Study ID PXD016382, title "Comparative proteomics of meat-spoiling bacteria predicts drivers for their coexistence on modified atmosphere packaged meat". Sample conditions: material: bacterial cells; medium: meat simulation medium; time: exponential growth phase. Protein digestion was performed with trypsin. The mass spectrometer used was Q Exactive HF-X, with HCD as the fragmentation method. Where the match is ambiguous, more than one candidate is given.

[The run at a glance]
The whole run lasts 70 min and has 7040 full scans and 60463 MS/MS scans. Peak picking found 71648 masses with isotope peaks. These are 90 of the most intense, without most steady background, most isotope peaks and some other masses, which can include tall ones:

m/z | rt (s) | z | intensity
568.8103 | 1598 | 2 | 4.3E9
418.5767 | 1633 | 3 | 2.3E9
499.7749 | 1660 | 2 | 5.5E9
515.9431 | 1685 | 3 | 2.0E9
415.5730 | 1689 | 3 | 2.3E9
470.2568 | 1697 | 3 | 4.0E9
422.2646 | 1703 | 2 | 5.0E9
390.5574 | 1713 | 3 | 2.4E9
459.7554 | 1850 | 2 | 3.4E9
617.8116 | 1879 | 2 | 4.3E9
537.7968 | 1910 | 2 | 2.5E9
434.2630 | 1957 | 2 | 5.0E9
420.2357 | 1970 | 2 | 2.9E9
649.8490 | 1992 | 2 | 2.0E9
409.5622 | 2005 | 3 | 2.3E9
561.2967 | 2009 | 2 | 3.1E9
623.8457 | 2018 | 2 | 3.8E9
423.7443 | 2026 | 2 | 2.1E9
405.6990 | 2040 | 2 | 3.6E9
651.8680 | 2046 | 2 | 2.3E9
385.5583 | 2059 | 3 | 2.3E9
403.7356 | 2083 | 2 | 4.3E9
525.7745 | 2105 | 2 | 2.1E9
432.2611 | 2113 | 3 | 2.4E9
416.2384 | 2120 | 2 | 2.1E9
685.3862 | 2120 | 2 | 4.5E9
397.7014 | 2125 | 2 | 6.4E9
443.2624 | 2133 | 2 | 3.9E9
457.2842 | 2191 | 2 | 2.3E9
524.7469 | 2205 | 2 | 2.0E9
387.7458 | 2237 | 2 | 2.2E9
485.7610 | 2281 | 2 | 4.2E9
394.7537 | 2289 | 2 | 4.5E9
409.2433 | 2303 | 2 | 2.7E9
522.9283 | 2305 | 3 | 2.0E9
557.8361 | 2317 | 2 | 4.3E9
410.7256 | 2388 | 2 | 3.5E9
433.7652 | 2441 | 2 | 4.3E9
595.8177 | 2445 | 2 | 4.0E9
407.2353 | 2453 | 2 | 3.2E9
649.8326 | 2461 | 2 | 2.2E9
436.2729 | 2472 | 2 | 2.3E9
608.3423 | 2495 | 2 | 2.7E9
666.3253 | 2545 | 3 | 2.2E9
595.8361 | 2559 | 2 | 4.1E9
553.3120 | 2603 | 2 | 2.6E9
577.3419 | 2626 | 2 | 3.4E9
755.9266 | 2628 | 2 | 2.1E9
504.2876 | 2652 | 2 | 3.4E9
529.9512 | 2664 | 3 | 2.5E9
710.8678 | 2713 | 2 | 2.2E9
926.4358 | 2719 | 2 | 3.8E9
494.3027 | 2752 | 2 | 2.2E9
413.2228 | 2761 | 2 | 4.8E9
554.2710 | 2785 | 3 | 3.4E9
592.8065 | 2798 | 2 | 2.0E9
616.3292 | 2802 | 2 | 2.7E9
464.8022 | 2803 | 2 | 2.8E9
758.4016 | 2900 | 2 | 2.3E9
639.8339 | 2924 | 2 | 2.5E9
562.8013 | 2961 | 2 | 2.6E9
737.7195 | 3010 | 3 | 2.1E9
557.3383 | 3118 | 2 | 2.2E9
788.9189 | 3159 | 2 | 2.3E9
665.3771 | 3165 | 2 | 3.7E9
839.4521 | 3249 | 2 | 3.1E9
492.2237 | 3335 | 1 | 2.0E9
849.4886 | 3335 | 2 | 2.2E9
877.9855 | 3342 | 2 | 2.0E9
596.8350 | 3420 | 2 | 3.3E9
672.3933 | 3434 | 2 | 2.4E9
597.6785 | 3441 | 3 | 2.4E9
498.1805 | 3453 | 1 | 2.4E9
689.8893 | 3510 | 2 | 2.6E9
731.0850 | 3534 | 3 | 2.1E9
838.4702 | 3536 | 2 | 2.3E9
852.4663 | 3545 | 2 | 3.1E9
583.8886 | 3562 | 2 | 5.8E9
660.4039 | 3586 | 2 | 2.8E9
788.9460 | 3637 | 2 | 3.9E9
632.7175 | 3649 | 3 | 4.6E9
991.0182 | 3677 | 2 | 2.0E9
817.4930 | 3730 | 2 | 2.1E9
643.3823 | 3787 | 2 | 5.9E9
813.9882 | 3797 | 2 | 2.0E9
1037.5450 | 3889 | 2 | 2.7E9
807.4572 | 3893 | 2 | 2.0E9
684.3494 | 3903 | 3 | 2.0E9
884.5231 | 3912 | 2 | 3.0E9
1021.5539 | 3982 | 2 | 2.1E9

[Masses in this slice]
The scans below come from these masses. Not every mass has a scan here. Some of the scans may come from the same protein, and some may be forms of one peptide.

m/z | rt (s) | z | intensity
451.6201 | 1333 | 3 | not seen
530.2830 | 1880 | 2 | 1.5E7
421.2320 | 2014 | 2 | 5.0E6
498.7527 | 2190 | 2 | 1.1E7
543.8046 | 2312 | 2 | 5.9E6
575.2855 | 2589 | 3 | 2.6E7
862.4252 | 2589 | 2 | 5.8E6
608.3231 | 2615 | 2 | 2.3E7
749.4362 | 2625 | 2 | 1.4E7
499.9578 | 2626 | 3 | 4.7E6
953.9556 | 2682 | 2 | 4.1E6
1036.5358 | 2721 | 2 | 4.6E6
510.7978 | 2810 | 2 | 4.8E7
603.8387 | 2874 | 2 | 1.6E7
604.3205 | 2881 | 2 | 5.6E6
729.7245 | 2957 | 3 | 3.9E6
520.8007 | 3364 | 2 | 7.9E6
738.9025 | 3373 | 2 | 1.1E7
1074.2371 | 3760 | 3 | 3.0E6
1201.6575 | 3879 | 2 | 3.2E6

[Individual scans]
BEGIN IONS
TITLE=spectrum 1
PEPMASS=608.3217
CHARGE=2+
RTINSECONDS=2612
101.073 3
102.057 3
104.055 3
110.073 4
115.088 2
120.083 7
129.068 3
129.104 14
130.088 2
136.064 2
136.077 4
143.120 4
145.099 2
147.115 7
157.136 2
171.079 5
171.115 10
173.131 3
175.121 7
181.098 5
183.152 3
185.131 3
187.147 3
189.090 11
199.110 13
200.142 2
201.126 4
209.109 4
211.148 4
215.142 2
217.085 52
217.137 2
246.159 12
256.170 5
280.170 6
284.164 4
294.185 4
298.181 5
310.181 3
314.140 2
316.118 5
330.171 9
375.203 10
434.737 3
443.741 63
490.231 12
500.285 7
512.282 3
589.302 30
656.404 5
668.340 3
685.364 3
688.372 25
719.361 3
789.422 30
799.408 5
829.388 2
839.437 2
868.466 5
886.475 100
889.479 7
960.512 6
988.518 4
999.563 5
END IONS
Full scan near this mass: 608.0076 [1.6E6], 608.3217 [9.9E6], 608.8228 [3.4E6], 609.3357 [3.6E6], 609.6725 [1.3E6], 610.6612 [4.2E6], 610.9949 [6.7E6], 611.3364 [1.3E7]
Assigned peaks:
175.121: y1 +R
246.159: y2 +A
375.203: y3 +E
490.231: y4 +D
589.302: y5 +V
688.372: y6 +V
789.422: y7 +T
886.475: y8 +P
443.741: y8^2
999.563: y9 +L
500.285: y9^2
217.085: b2 +TD
330.171: b3 +L
868.466: y8-H2O
434.737: y8-H2O^2
189.090: a2
171.115: PT-CO internal
173.131: TV-CO internal
181.098: PT-H2O internal
183.152: LP-CO internal
199.110: PT internal
201.126: TV internal
211.148: LP internal
280.170: PTV-H2O internal
298.181: PTV internal
316.118: DEA internal
512.282: PTVVD internal
102.057: imm. E
Shortlist:
#1 TDLPTVVDEAR (high)

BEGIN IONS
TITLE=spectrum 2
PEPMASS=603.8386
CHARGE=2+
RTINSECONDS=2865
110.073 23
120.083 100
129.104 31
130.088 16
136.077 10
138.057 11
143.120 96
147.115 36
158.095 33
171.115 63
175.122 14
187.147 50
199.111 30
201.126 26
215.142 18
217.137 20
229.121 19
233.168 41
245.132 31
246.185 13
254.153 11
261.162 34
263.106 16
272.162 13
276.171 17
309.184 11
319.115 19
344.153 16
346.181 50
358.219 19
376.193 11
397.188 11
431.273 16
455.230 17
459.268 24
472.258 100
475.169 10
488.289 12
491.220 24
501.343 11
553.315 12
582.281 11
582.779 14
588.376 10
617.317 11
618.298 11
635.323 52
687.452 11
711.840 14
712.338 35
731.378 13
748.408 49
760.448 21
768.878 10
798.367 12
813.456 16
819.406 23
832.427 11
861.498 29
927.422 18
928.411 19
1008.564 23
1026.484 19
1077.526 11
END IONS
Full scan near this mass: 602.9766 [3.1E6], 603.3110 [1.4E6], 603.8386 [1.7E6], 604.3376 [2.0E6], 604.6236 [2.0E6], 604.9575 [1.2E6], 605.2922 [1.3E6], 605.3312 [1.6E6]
Assigned peaks:
147.115: y1 +K
261.162: y2 +N
472.258: y4 +PN
635.323: y5 +Y
748.408: y6 +I
861.498: y7 +I
1008.564: y8 +F
553.315: y9^2 +P
199.111: b2 +TP
346.181: b3 +F
459.268: b4 +I
129.104: y1-H2O
130.088: y1-NH3
455.230: y4-NH3
618.298: y5-NH3
731.378: y6-NH3
171.115: a2
431.273: a4
217.137: PF-CO internal
245.132: PF internal
358.219: PFI internal
120.083: imm. F
136.077: imm. Y
Shortlist:
#1 TPFIIYPNNK (high)

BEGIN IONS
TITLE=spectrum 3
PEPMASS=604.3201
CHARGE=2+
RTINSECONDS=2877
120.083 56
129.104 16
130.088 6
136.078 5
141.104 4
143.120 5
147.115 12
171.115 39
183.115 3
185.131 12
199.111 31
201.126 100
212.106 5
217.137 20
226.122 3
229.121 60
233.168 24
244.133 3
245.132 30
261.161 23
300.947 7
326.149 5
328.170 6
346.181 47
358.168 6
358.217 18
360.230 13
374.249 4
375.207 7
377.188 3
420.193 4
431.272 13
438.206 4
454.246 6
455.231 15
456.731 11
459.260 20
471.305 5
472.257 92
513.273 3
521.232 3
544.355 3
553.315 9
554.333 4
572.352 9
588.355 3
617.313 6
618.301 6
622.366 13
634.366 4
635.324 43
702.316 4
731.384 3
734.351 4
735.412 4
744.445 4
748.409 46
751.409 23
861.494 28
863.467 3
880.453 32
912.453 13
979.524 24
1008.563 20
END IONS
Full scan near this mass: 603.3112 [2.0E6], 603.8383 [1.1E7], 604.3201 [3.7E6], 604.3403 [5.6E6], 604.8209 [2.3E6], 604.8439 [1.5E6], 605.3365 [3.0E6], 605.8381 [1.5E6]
Assigned peaks:
147.115: y1 +K
360.230: y3 +NV
622.366: y5 +YV
751.409: y6 +E
880.453: y7 +E
979.524: y8 +V
229.121: b2 +DI
129.104: y1-H2O
130.088: y1-NH3
201.126: a2
358.168: VEE internal
377.188: YVN internal
521.232: VEEY internal
136.078: imm. Y
Shortlist:
#1 DIVEEYVNVK (fairly high)
Further peaks fit a co-eluting peptide: TPFIIYPNNK/2 at m/z 603.84, with b2 199.111, y2 261.161, b3 346.181, y3 375.207, y4 472.257, b5 572.352, y5 635.324, y6 748.409, y7 861.494, y8 1008.563

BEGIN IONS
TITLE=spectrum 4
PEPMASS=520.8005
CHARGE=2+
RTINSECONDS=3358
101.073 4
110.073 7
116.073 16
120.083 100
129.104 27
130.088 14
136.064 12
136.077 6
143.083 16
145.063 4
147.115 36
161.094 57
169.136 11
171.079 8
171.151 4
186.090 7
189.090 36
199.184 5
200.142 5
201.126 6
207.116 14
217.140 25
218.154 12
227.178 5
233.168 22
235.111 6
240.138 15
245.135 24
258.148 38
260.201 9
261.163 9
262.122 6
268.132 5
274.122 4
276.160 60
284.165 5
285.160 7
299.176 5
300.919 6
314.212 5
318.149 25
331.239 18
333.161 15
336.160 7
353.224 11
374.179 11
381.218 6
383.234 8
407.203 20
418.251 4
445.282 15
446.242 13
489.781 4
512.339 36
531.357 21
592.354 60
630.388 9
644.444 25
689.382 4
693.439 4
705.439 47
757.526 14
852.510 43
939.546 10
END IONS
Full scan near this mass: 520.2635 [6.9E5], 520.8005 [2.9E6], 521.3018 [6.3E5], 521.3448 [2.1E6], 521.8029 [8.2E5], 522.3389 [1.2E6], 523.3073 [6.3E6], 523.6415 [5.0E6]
Assigned peaks:
147.115: y1 +K
260.201: y2 +L
331.239: y3 +A
445.282: y4 +N
592.354: y5 +F
705.439: y6 +L
353.224: y6^2
852.510: y7 +F
939.546: y8 +S
189.090: b2 +TS
336.160: b3 +F
129.104: y1-H2O
130.088: y1-NH3
314.212: y3-NH3
171.079: b2-H2O
318.149: b3-H2O
161.094: a2
207.116: SF-CO internal
233.168: FL-CO internal
235.111: SF internal
261.163: FL internal
262.122: FN internal
299.176: NAL internal
333.161: FNA internal
120.083: imm. F
Shortlist:
#1 TSFLFNALK (high)
Further peaks fit a co-eluting peptide: QGVILSIIAK/2 at m/z 521.34, with b2 186.090, y2 218.154, b3 285.160, y5 531.357, y6 644.444, y7 757.526

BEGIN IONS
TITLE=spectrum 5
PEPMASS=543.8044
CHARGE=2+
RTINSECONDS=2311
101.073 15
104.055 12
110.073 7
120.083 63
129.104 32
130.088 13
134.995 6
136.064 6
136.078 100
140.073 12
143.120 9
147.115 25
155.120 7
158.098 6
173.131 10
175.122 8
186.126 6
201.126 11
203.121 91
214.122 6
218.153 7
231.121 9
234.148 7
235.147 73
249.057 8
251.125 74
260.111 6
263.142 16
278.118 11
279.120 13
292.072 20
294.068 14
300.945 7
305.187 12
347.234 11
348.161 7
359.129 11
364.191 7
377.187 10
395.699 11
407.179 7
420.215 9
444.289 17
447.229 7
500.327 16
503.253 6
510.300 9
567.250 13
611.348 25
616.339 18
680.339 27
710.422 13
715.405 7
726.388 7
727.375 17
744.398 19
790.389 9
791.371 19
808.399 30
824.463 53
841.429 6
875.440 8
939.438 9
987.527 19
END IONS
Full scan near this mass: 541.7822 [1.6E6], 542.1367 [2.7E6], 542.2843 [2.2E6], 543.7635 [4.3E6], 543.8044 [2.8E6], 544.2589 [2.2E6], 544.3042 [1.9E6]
Assigned peaks:
147.115: y1 +K
347.234: y3 +TV
510.300: y4 +Y
611.348: y5 +T
710.422: y6 +V
377.187: b3 +TKM(+15.99)
841.429: b7
129.104: y1-H2O
130.088: y1-NH3
348.161: M(+15.99)VT internal
364.191: VTY internal
104.055: imm. M
136.078: imm. Y
Shortlist:
#1 TKM(+15.99)VTYTVK (fairly high)

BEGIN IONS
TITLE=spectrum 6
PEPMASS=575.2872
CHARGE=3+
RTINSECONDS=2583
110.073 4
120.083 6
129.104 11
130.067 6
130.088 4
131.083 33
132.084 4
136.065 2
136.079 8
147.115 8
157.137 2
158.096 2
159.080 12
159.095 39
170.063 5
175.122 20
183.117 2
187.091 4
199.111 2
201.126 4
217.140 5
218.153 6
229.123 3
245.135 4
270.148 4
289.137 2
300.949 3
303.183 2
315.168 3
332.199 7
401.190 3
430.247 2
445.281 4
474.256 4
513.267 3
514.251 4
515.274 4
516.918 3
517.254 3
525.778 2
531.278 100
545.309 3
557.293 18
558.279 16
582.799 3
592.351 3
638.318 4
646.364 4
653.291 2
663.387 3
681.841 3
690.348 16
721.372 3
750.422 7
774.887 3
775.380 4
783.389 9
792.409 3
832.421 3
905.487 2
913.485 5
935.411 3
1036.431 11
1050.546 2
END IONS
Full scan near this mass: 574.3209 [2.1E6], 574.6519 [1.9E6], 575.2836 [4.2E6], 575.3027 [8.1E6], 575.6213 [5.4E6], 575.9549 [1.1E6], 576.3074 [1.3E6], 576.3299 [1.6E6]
Assigned peaks:
147.115: y1 +K
218.153: y2 +A
332.199: y3 +N
445.281: y4 +I
592.351: y5 +F
663.387: y6 +A
750.422: y7 +S
913.485: y8 +Y
1050.546: y9 +H
525.778: y9^2
582.799: y10^2 +N
690.348: y12^2 +SQ
783.389: y13^2 +W
159.080: b2 +SA
129.104: y1-H2O
130.088: y1-NH3
201.126: y2-NH3
315.168: y3-NH3
646.364: y6-NH3
517.254: y9-NH3^2
638.318: y11-NH3^2
681.841: y12-NH3^2
774.887: y13-NH3^2
131.083: a2
110.073: imm. H
120.083: imm. F
136.079: imm. Y
159.095: imm. W
Shortlist:
#1 SAWSQNHYSAFINAK (high)

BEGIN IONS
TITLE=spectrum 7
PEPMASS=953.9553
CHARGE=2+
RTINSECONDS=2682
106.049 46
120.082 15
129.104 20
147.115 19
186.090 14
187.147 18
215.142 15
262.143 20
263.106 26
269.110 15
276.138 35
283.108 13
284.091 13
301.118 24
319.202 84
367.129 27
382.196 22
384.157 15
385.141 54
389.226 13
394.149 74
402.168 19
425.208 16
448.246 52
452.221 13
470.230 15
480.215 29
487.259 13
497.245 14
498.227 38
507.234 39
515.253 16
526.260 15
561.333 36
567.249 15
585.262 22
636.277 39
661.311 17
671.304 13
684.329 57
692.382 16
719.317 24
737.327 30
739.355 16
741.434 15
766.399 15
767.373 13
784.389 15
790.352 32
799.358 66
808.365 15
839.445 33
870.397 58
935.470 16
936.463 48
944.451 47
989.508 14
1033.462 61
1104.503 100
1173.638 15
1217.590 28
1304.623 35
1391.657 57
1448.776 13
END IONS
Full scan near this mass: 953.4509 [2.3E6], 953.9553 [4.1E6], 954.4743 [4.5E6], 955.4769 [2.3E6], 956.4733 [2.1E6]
Assigned peaks:
147.115: y1 +K
262.143: y2 +D
425.208: y3 +Y
526.260: y4 +T
684.329: y6 +GT
799.358: y7 +N(+0.98)
870.397: y8 +A
1033.462: y9 +Y
1104.503: y10 +A
1217.590: y11 +I
1304.623: y12 +S
1391.657: y13 +S
186.090: b2 +QG
301.118: b3 +D
402.168: b4 +T
515.253: b5 +L
129.104: y1-H2O
283.108: b3-H2O
284.091: b3-NH3
384.157: b4-H2O
385.141: b4-NH3
497.245: b5-H2O
498.227: b5-NH3
585.262: b6-NH3
671.304: b7-H2O
784.389: b8-H2O
487.259: a5
944.451: parent-H2O^2
187.147: TL-CO internal
215.142: TL internal
Shortlist:
#1 QGDTLSSIAYAN(+0.98)GTTYDK with an M+1 precursor (fairly high)

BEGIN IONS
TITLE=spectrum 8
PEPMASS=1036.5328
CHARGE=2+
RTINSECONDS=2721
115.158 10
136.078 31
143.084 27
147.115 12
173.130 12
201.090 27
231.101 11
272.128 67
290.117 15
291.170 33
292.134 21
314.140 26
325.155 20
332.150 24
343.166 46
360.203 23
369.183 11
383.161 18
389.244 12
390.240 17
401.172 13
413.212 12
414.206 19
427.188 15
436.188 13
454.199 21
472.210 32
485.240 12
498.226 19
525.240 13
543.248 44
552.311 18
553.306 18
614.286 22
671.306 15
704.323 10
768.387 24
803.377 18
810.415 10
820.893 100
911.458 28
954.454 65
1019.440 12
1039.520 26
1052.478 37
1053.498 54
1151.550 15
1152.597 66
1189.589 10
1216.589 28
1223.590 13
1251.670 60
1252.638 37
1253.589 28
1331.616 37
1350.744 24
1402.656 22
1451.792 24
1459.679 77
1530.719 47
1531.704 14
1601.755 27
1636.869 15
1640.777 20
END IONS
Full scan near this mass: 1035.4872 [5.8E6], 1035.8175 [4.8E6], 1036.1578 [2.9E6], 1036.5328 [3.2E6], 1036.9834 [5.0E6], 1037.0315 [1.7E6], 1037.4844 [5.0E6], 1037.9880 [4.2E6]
Assigned peaks:
147.115: y1 +K
291.170: y3 +GS
390.240: y4 +V
553.306: y5 +Y
810.415: y7 +QE
911.458: y8 +T
1039.520: y9 +Q
1152.597: y10 +L
1251.670: y11 +V
1350.744: y12 +V
1451.792: y13 +T
1636.869: y15 +GQ
436.188: b4
290.117: b3-H2O
803.377: b8-H2O
136.078: imm. Y
Shortlist:
#1 GSYQGQTVVLQTQEYVGSK (high)
Further peaks fit a co-eluting peptide: AAEAEAAGADYVGESEYLEK/2 at m/z 1036.98, with b2 143.084, b3 272.128, b4 343.166, y3 389.244, b5 472.210, b6 543.248, y4 552.311, b7 614.286, b8 671.306, y6 768.387, y8 954.454, y10 1216.589, y11 1331.616, y12 1402.656, y13 1459.679, y14 1530.719, y15 1601.755

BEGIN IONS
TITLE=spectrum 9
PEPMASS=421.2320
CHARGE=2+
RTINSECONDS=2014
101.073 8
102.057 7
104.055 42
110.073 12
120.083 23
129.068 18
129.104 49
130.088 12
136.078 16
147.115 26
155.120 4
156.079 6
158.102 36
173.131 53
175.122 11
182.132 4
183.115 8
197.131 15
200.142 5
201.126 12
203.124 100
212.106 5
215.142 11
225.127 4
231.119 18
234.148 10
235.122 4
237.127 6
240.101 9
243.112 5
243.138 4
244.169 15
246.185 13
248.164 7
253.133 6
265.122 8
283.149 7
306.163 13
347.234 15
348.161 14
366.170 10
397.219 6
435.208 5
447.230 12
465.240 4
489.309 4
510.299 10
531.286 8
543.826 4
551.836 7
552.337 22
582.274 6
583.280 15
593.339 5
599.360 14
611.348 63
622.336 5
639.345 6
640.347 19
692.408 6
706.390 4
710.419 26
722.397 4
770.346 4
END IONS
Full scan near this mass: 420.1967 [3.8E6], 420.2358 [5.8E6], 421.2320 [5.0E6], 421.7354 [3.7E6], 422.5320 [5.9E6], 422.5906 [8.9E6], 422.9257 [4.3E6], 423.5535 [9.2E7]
Compared with scan 5, the neutral mass is about 245.14 Da lighter. Recurring here: that scan's y1, y3, y4, y5 and y6.
Assigned peaks:
147.115: y1 +K
246.185: y2 +V
347.234: y3 +T
510.299: y4 +Y
611.348: y5 +T
710.419: y6 +V
231.119: b2 +MV
129.104: y1-H2O
130.088: y1-NH3
593.339: y5-H2O
692.408: y6-H2O
203.124: a2
348.161: TYT-H2O internal
366.170: TYT internal
465.240: VTYT internal
104.055: imm. M
136.078: imm. Y
Shortlist:
#1 MVTYTVK (fairly high)

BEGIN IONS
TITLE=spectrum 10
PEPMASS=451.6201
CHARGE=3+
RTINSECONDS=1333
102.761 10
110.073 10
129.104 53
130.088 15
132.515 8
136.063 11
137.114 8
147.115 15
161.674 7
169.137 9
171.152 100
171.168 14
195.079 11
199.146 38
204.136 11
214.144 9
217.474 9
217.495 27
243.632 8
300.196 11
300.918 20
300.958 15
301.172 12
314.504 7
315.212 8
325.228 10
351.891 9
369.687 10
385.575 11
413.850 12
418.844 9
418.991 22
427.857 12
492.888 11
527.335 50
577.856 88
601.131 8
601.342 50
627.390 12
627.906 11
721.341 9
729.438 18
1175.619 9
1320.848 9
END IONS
Assigned peaks:
147.115: y1 +K
601.342: y6
301.172: y6^2
729.438: y7 +K
527.335: y10^2 +PVK
351.891: y10^3
577.856: y11^2 +T
385.575: y11^3
627.390: y12^2 +V
199.146: b2 +VV
300.196: b3 +T
129.104: y1-H2O
130.088: y1-NH3
171.152: a2
325.228: PVK internal
Shortlist:
#1 VVTPVKKPATNAK (high)

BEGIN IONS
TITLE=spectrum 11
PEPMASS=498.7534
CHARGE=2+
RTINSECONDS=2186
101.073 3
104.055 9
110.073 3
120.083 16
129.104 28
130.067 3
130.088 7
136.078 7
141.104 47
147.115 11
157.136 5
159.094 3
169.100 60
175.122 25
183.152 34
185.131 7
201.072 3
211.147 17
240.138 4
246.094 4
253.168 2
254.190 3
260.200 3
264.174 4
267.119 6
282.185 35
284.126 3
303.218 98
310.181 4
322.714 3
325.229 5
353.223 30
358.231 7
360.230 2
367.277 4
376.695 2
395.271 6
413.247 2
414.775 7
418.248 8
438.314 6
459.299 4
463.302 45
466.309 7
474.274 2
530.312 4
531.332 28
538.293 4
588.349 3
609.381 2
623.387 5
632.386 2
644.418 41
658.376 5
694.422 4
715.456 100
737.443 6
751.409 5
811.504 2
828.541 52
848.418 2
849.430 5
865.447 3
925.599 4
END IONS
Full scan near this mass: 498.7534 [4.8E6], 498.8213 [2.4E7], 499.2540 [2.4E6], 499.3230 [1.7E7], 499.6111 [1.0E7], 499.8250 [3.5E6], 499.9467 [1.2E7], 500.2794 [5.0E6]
Assigned peaks:
147.115: y1 +K
360.230: y3 +NV
459.299: y4 +V
588.349: y5 +E
751.409: y6 +Y
865.447: y7 +N
246.094: b2 +MN
129.104: y1-H2O
130.088: y1-NH3
848.418: y7-NH3
104.055: imm. M
136.078: imm. Y
Shortlist:
#1 MNYEVNVK (fairly high)

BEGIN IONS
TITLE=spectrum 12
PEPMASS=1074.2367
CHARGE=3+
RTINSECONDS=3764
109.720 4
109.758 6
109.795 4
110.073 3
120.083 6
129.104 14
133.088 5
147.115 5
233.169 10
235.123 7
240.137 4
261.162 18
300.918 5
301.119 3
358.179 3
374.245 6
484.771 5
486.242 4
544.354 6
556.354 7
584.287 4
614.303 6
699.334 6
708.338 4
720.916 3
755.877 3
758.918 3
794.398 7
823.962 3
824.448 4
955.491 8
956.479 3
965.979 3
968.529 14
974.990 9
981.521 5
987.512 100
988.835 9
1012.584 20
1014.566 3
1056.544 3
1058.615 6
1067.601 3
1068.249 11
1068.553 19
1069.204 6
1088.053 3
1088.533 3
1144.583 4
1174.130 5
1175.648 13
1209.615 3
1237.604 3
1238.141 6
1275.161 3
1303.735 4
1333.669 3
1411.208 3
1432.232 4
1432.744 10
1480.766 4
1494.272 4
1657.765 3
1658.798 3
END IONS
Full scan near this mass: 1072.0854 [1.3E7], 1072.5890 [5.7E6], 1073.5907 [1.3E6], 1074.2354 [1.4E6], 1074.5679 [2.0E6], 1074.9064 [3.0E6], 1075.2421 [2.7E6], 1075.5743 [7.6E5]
Assigned peaks:
147.115: y1 +K
374.245: y3 +LN
544.354: y5 +GI
1012.584: y9
1175.648: y10 +Y
1303.735: y11 +K
1432.744: y12 +E
823.962: y14^2 +TL
1174.130: y20^2
1209.615: y21^2 +A
1238.141: y22^2 +G
1432.232: y25^2 +PYQ
987.512: y26^3 +P
261.162: b2 +LF
1480.766: b26^2
129.104: y1-H2O
1657.765: b15-H2O
1658.798: b15-NH3
1144.583: b20-H2O^2
233.169: a2
1068.249: parent-H2O^3
1068.553: parent-NH3^3
358.179: PPY internal
486.242: PPYQ internal
614.303: PPYQGA internal
120.083: imm. F
Shortlist:
#1 LFPPYQGAPLMTEETLEKYPELEGILNK (high)

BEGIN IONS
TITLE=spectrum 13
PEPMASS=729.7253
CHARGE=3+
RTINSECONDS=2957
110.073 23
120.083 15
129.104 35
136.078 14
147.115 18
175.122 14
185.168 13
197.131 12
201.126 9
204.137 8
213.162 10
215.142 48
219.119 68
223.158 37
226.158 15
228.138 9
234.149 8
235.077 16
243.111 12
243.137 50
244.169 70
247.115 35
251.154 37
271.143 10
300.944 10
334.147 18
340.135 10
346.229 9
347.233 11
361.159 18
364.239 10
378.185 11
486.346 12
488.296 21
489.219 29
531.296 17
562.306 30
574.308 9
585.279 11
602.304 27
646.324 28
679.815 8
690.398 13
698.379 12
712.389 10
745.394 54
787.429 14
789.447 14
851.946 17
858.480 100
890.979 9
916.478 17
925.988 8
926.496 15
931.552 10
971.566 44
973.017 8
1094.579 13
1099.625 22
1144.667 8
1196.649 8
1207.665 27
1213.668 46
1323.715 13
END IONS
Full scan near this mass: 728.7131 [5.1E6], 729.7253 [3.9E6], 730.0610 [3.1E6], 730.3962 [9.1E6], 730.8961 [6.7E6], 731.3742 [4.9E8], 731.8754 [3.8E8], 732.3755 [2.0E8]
Assigned peaks:
147.115: y1 +K
204.137: y2 +G
562.306: y5 +PNF
690.398: y6 +K
931.552: y8 +QL
1144.667: y10 +NV
787.429: y14^2
851.946: y15^2 +E
916.478: y16^2 +E
973.017: y17^2 +I
243.137: b2 +EL
129.104: y1-H2O
215.142: a2
120.083: imm. F
Shortlist:
#1 ELIEENSDINVQLKPNFGK (high)
Further peaks fit a co-eluting peptide: M(+15.99)VNQIIVDELNR/2 at m/z 730.39, with y1 175.122, b2 247.115, b3 361.159, b4 489.219, y4 531.296, b5 602.304, y5 646.324, y6 745.394, y7 858.480, y8 971.566, y9 1099.625, y10 1213.668

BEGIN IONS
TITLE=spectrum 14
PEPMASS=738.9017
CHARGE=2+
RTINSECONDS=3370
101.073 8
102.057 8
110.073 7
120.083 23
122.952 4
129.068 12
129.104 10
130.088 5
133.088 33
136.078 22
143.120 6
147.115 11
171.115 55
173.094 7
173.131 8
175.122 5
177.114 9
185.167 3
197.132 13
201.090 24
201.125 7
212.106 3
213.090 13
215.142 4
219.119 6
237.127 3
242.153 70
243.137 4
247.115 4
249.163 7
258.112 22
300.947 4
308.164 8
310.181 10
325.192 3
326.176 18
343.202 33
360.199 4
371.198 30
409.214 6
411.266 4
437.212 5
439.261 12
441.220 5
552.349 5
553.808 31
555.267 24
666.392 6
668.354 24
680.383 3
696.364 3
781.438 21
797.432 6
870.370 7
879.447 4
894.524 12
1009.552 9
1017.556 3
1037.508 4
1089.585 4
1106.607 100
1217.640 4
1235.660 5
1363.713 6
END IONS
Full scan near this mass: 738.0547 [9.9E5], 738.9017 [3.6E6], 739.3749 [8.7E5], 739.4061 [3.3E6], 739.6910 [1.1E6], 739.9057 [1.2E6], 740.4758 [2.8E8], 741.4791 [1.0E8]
Assigned peaks:
147.115: y1 +K
310.181: y2 +Y
441.220: y3 +M
555.267: y4 +N
668.354: y5 +I
781.438: y6 +I
894.524: y7 +I
1009.552: y8 +D
1106.607: y9 +P
553.808: y9^2
1235.660: y10 +E
1363.713: y12 +GA
171.115: b2 +LG
242.153: b3 +A
371.198: b4 +E
696.364: b7 +PDI
129.104: y1-H2O
130.088: y1-NH3
1089.585: y9-NH3
1217.640: y10-H2O
143.120: a2
343.202: a4
101.073: GA-CO internal
129.068: GA internal
173.094: AE-CO internal
201.090: AE internal
213.090: PD internal
258.112: GAE internal
326.176: PDI internal
439.261: PDII internal
552.349: PDIII internal
666.392: PDIIIN internal
102.057: imm. E
136.078: imm. Y
Shortlist:
#1 LGAEPDIIINMYK (fairly high)
#2 LGAEPDILINMYK (very low)
These differ only by I and L, which have the same mass.

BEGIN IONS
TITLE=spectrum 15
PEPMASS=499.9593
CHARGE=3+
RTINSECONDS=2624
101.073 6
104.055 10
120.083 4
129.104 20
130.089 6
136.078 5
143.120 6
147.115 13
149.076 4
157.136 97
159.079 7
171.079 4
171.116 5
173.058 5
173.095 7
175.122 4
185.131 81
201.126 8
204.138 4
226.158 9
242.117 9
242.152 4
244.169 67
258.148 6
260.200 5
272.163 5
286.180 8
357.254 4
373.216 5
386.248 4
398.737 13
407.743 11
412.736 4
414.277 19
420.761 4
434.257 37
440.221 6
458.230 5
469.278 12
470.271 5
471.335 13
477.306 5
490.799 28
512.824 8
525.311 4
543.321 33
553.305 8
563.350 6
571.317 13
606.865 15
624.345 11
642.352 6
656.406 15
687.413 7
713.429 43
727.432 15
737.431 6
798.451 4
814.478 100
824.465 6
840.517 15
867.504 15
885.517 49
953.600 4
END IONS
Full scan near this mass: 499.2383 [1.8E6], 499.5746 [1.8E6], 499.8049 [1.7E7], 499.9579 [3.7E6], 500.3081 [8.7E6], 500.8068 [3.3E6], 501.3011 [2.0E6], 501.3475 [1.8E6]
Assigned peaks:
147.115: y1 +K
204.138: y2 +G
727.432: y7
840.517: y8 +I
420.761: y8^2
953.600: y9 +I
477.306: y9^2
512.824: y10^2 +A
563.350: y11^2 +T
606.865: y12^2 +S
173.058: b2 +DG
129.104: y1-H2O
130.089: y1-NH3
286.180: y3-NH3
258.148: a3
Shortlist:
#1 DGLSTAIIGRPNVGK (fairly high)
Further peaks fit a co-eluting peptide: IATGLEGLPK/2 at m/z 499.81, with b2 185.131, y2 244.169, y3 357.254, y4 414.277, y5 543.321, b7 642.352, y6 656.406, y7 713.429, y8 814.478, y9 885.517

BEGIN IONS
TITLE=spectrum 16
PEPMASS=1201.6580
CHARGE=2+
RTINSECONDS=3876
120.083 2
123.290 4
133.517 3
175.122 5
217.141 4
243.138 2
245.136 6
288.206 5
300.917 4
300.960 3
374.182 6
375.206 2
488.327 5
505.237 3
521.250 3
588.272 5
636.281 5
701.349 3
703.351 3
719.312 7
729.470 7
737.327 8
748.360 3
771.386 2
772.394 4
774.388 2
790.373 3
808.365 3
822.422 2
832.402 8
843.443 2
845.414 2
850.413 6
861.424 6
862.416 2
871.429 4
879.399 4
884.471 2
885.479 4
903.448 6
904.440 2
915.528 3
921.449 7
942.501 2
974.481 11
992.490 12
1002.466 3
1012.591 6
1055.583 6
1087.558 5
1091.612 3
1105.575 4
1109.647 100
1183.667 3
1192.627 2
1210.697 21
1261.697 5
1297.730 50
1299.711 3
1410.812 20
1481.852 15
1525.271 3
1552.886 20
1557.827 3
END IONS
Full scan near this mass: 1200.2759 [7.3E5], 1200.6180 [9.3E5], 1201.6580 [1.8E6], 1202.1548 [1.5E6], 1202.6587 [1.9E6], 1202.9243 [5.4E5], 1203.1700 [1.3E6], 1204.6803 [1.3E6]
Assigned peaks:
175.122: y1 +R
288.206: y2 +I
488.327: y4 +SI
729.470: y7 +GAI
1012.591: y10 +PGE
1109.647: y11 +P
1210.697: y12 +T
1297.730: y13 +S
1410.812: y14 +I
1481.852: y15 +A
1552.886: y16 +A
245.136: b2 +ML
374.182: b3 +E
521.250: b4 +F
636.281: b5 +D
737.327: b6 +T
850.413: b7 +I
921.449: b8 +A
992.490: b9 +A
1105.575: b10 +I
719.312: b6-H2O
832.402: b7-H2O
903.448: b8-H2O
974.481: b9-H2O
1087.558: b10-H2O
217.141: a2
822.422: a7
243.138: LE internal
505.237: LEFD internal
120.083: imm. F
Shortlist:
#1 MLEFDTIAAISTPPGEGAISIIR (high)

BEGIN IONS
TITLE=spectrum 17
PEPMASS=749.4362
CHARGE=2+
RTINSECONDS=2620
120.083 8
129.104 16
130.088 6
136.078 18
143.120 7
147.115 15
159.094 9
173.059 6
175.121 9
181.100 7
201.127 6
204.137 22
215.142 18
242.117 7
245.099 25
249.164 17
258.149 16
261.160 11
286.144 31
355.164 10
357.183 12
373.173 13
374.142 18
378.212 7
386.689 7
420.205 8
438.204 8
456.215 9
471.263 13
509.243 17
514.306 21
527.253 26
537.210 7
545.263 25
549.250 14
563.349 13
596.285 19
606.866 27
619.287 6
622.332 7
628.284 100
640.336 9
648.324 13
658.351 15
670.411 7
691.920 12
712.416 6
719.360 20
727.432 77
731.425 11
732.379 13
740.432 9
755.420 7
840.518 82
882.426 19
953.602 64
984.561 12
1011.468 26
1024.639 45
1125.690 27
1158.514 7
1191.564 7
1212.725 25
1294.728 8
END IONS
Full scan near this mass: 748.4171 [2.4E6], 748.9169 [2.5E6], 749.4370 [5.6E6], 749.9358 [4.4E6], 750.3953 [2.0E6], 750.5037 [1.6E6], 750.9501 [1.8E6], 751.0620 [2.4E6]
The same neutral mass as scan 15, at another charge and at about the same time. The peaks in common include scan 15's b2, y1, y2, y7, y8, y9, y11^2 and y12^2.
Assigned peaks:
147.115: y1 +K
204.137: y2 +G
514.306: y5 +PNV
670.411: y6 +R
727.432: y7 +G
840.518: y8 +I
953.602: y9 +I
1024.639: y10 +A
1125.690: y11 +T
563.349: y11^2
1212.725: y12 +S
606.866: y12^2
691.920: y14^2 +GL
173.059: b2 +DG
286.144: b3 +L
545.263: b6 +STA
658.351: b7 +I
984.561: b10 +IGR
1294.728: b13 +PNV
129.104: y1-H2O
130.088: y1-NH3
355.164: b4-H2O
456.215: b5-H2O
527.253: b6-H2O
640.336: b7-H2O
258.149: a3
740.432: parent-H2O^2
201.127: LS internal
Shortlist:
#1 DGLSTAIIGRPNVGK (high)
Further peaks fit a co-eluting peptide: ELPM(+15.99)EYAVEMNR/2 at m/z 749.35, with y1 175.121, y3 420.205, y4 549.250, y5 648.324, y6 719.360, y7 882.426, y8 1011.468, y9 1158.514

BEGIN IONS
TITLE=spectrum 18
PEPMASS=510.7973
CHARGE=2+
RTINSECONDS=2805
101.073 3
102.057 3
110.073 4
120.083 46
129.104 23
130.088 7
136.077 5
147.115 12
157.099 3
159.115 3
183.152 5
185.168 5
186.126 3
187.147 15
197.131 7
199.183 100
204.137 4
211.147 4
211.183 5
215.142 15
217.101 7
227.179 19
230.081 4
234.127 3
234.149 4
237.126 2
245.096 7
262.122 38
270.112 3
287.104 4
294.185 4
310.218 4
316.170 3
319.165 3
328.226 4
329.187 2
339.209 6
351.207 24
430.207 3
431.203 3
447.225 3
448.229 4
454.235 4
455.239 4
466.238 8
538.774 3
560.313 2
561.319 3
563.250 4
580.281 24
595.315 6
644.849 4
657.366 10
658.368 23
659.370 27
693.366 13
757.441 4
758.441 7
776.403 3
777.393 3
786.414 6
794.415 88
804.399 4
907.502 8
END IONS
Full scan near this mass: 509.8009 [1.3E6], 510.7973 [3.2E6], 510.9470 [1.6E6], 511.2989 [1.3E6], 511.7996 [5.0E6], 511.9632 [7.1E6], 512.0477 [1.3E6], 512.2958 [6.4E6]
Assigned peaks:
147.115: y1 +K
294.185: y2 +F
351.207: y3 +G
466.238: y4 +D
580.281: y5 +N
693.366: y6 +I
794.415: y7 +T
907.502: y8 +I
227.179: b2 +LI
328.226: b3 +T
129.104: y1-H2O
130.088: y1-NH3
448.229: y4-H2O
563.250: y5-NH3
776.403: y7-H2O
777.393: y7-NH3
310.218: b3-H2O
199.183: a2
187.147: IT-CO internal
197.131: IT-H2O internal
215.142: IT internal
230.081: ND internal
287.104: NDG internal
329.187: TIN internal
120.083: imm. F
Shortlist:
#1 LITINDGFK (high)

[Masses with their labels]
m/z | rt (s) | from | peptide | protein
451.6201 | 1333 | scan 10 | VVTPVKKPATNAK | Peptidoglycan hydrolase (A0A2X0QIA0)
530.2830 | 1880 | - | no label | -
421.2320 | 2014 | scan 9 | MVTYTVK | Peptidoglycan hydrolase (A0A2X0QIA0)
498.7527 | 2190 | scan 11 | MNYEVNVK | Probable ergothioneine transporter EgtUBC (A0A1D2LYL4)
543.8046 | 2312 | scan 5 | TKM(+15.99)VTYTVK | Peptidoglycan hydrolase (A0A2X0QIA0)
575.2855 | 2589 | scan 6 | SAWSQNHYSAFINAK | Peptidoglycan hydrolase (A0A2X0QIA0)
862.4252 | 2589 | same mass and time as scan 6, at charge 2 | SAWSQNHYSAFINAK | Peptidoglycan hydrolase (A0A2X0QIA0)
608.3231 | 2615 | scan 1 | TDLPTVVDEAR | mnmE
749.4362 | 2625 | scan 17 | DGLSTAIIGRPNVGK | mnmE
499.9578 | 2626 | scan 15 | DGLSTAIIGRPNVGK | mnmE
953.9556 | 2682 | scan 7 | QGDTLSSIAYAN(+0.98)GTTYDK with an M+1 precursor | Peptidoglycan hydrolase (A0A2X0QIA0)
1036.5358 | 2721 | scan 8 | GSYQGQTVVLQTQEYVGSK | Peptidoglycan hydrolase (A0A2X0QIA0)
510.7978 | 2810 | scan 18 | LITINDGFK | Peptidoglycan hydrolase (A0A2X0QIA0)
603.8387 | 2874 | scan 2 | TPFIIYPNNK | Peptidoglycan hydrolase (A0A2X0QIA0)
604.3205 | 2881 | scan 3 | DIVEEYVNVK | mnmE
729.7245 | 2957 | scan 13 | ELIEENSDINVQLKPNFGK | Probable ergothioneine transporter EgtUBC (A0A1D2LYL4)
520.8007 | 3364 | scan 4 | TSFLFNALK | Probable ergothioneine transporter EgtUBC (A0A1D2LYL4)
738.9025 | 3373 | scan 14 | LGAEPDIIINMYK | Probable ergothioneine transporter EgtUBC (A0A1D2LYL4)
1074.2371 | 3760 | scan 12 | LFPPYQGAPLMTEETLEKYPELEGILNK | Probable ergothioneine transporter EgtUBC (A0A1D2LYL4)
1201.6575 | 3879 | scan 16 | MLEFDTIAAISTPPGEGAISIIR | mnmE

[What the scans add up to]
- Scans 1, 3, 15, 16 and 17: 4 peptides of tRNA modification GTPase MnmE (mnmE, A0A1D2M074). These scans cover residues 1-23, 222-236, 260-269 and 339-349 of its 461 residues.
- Scans 2, 5, 6, 7, 8, 9, 10 and 18: 8 peptides of Peptidoglycan hydrolase (BTBSAS_20194, A0A2X0QIA0). These scans cover residues 183-210, 229-243, 288-296, 323-332, 375-392 and 418-430 of its 475 residues.
- Scans 4, 11, 12, 13 and 14: 5 peptides of Probable ergothioneine transporter EgtUBC (CNY62_00480, A0A1D2LYL4). These scans cover residues 242-282, 438-465 and 478-485 of its 503 residues.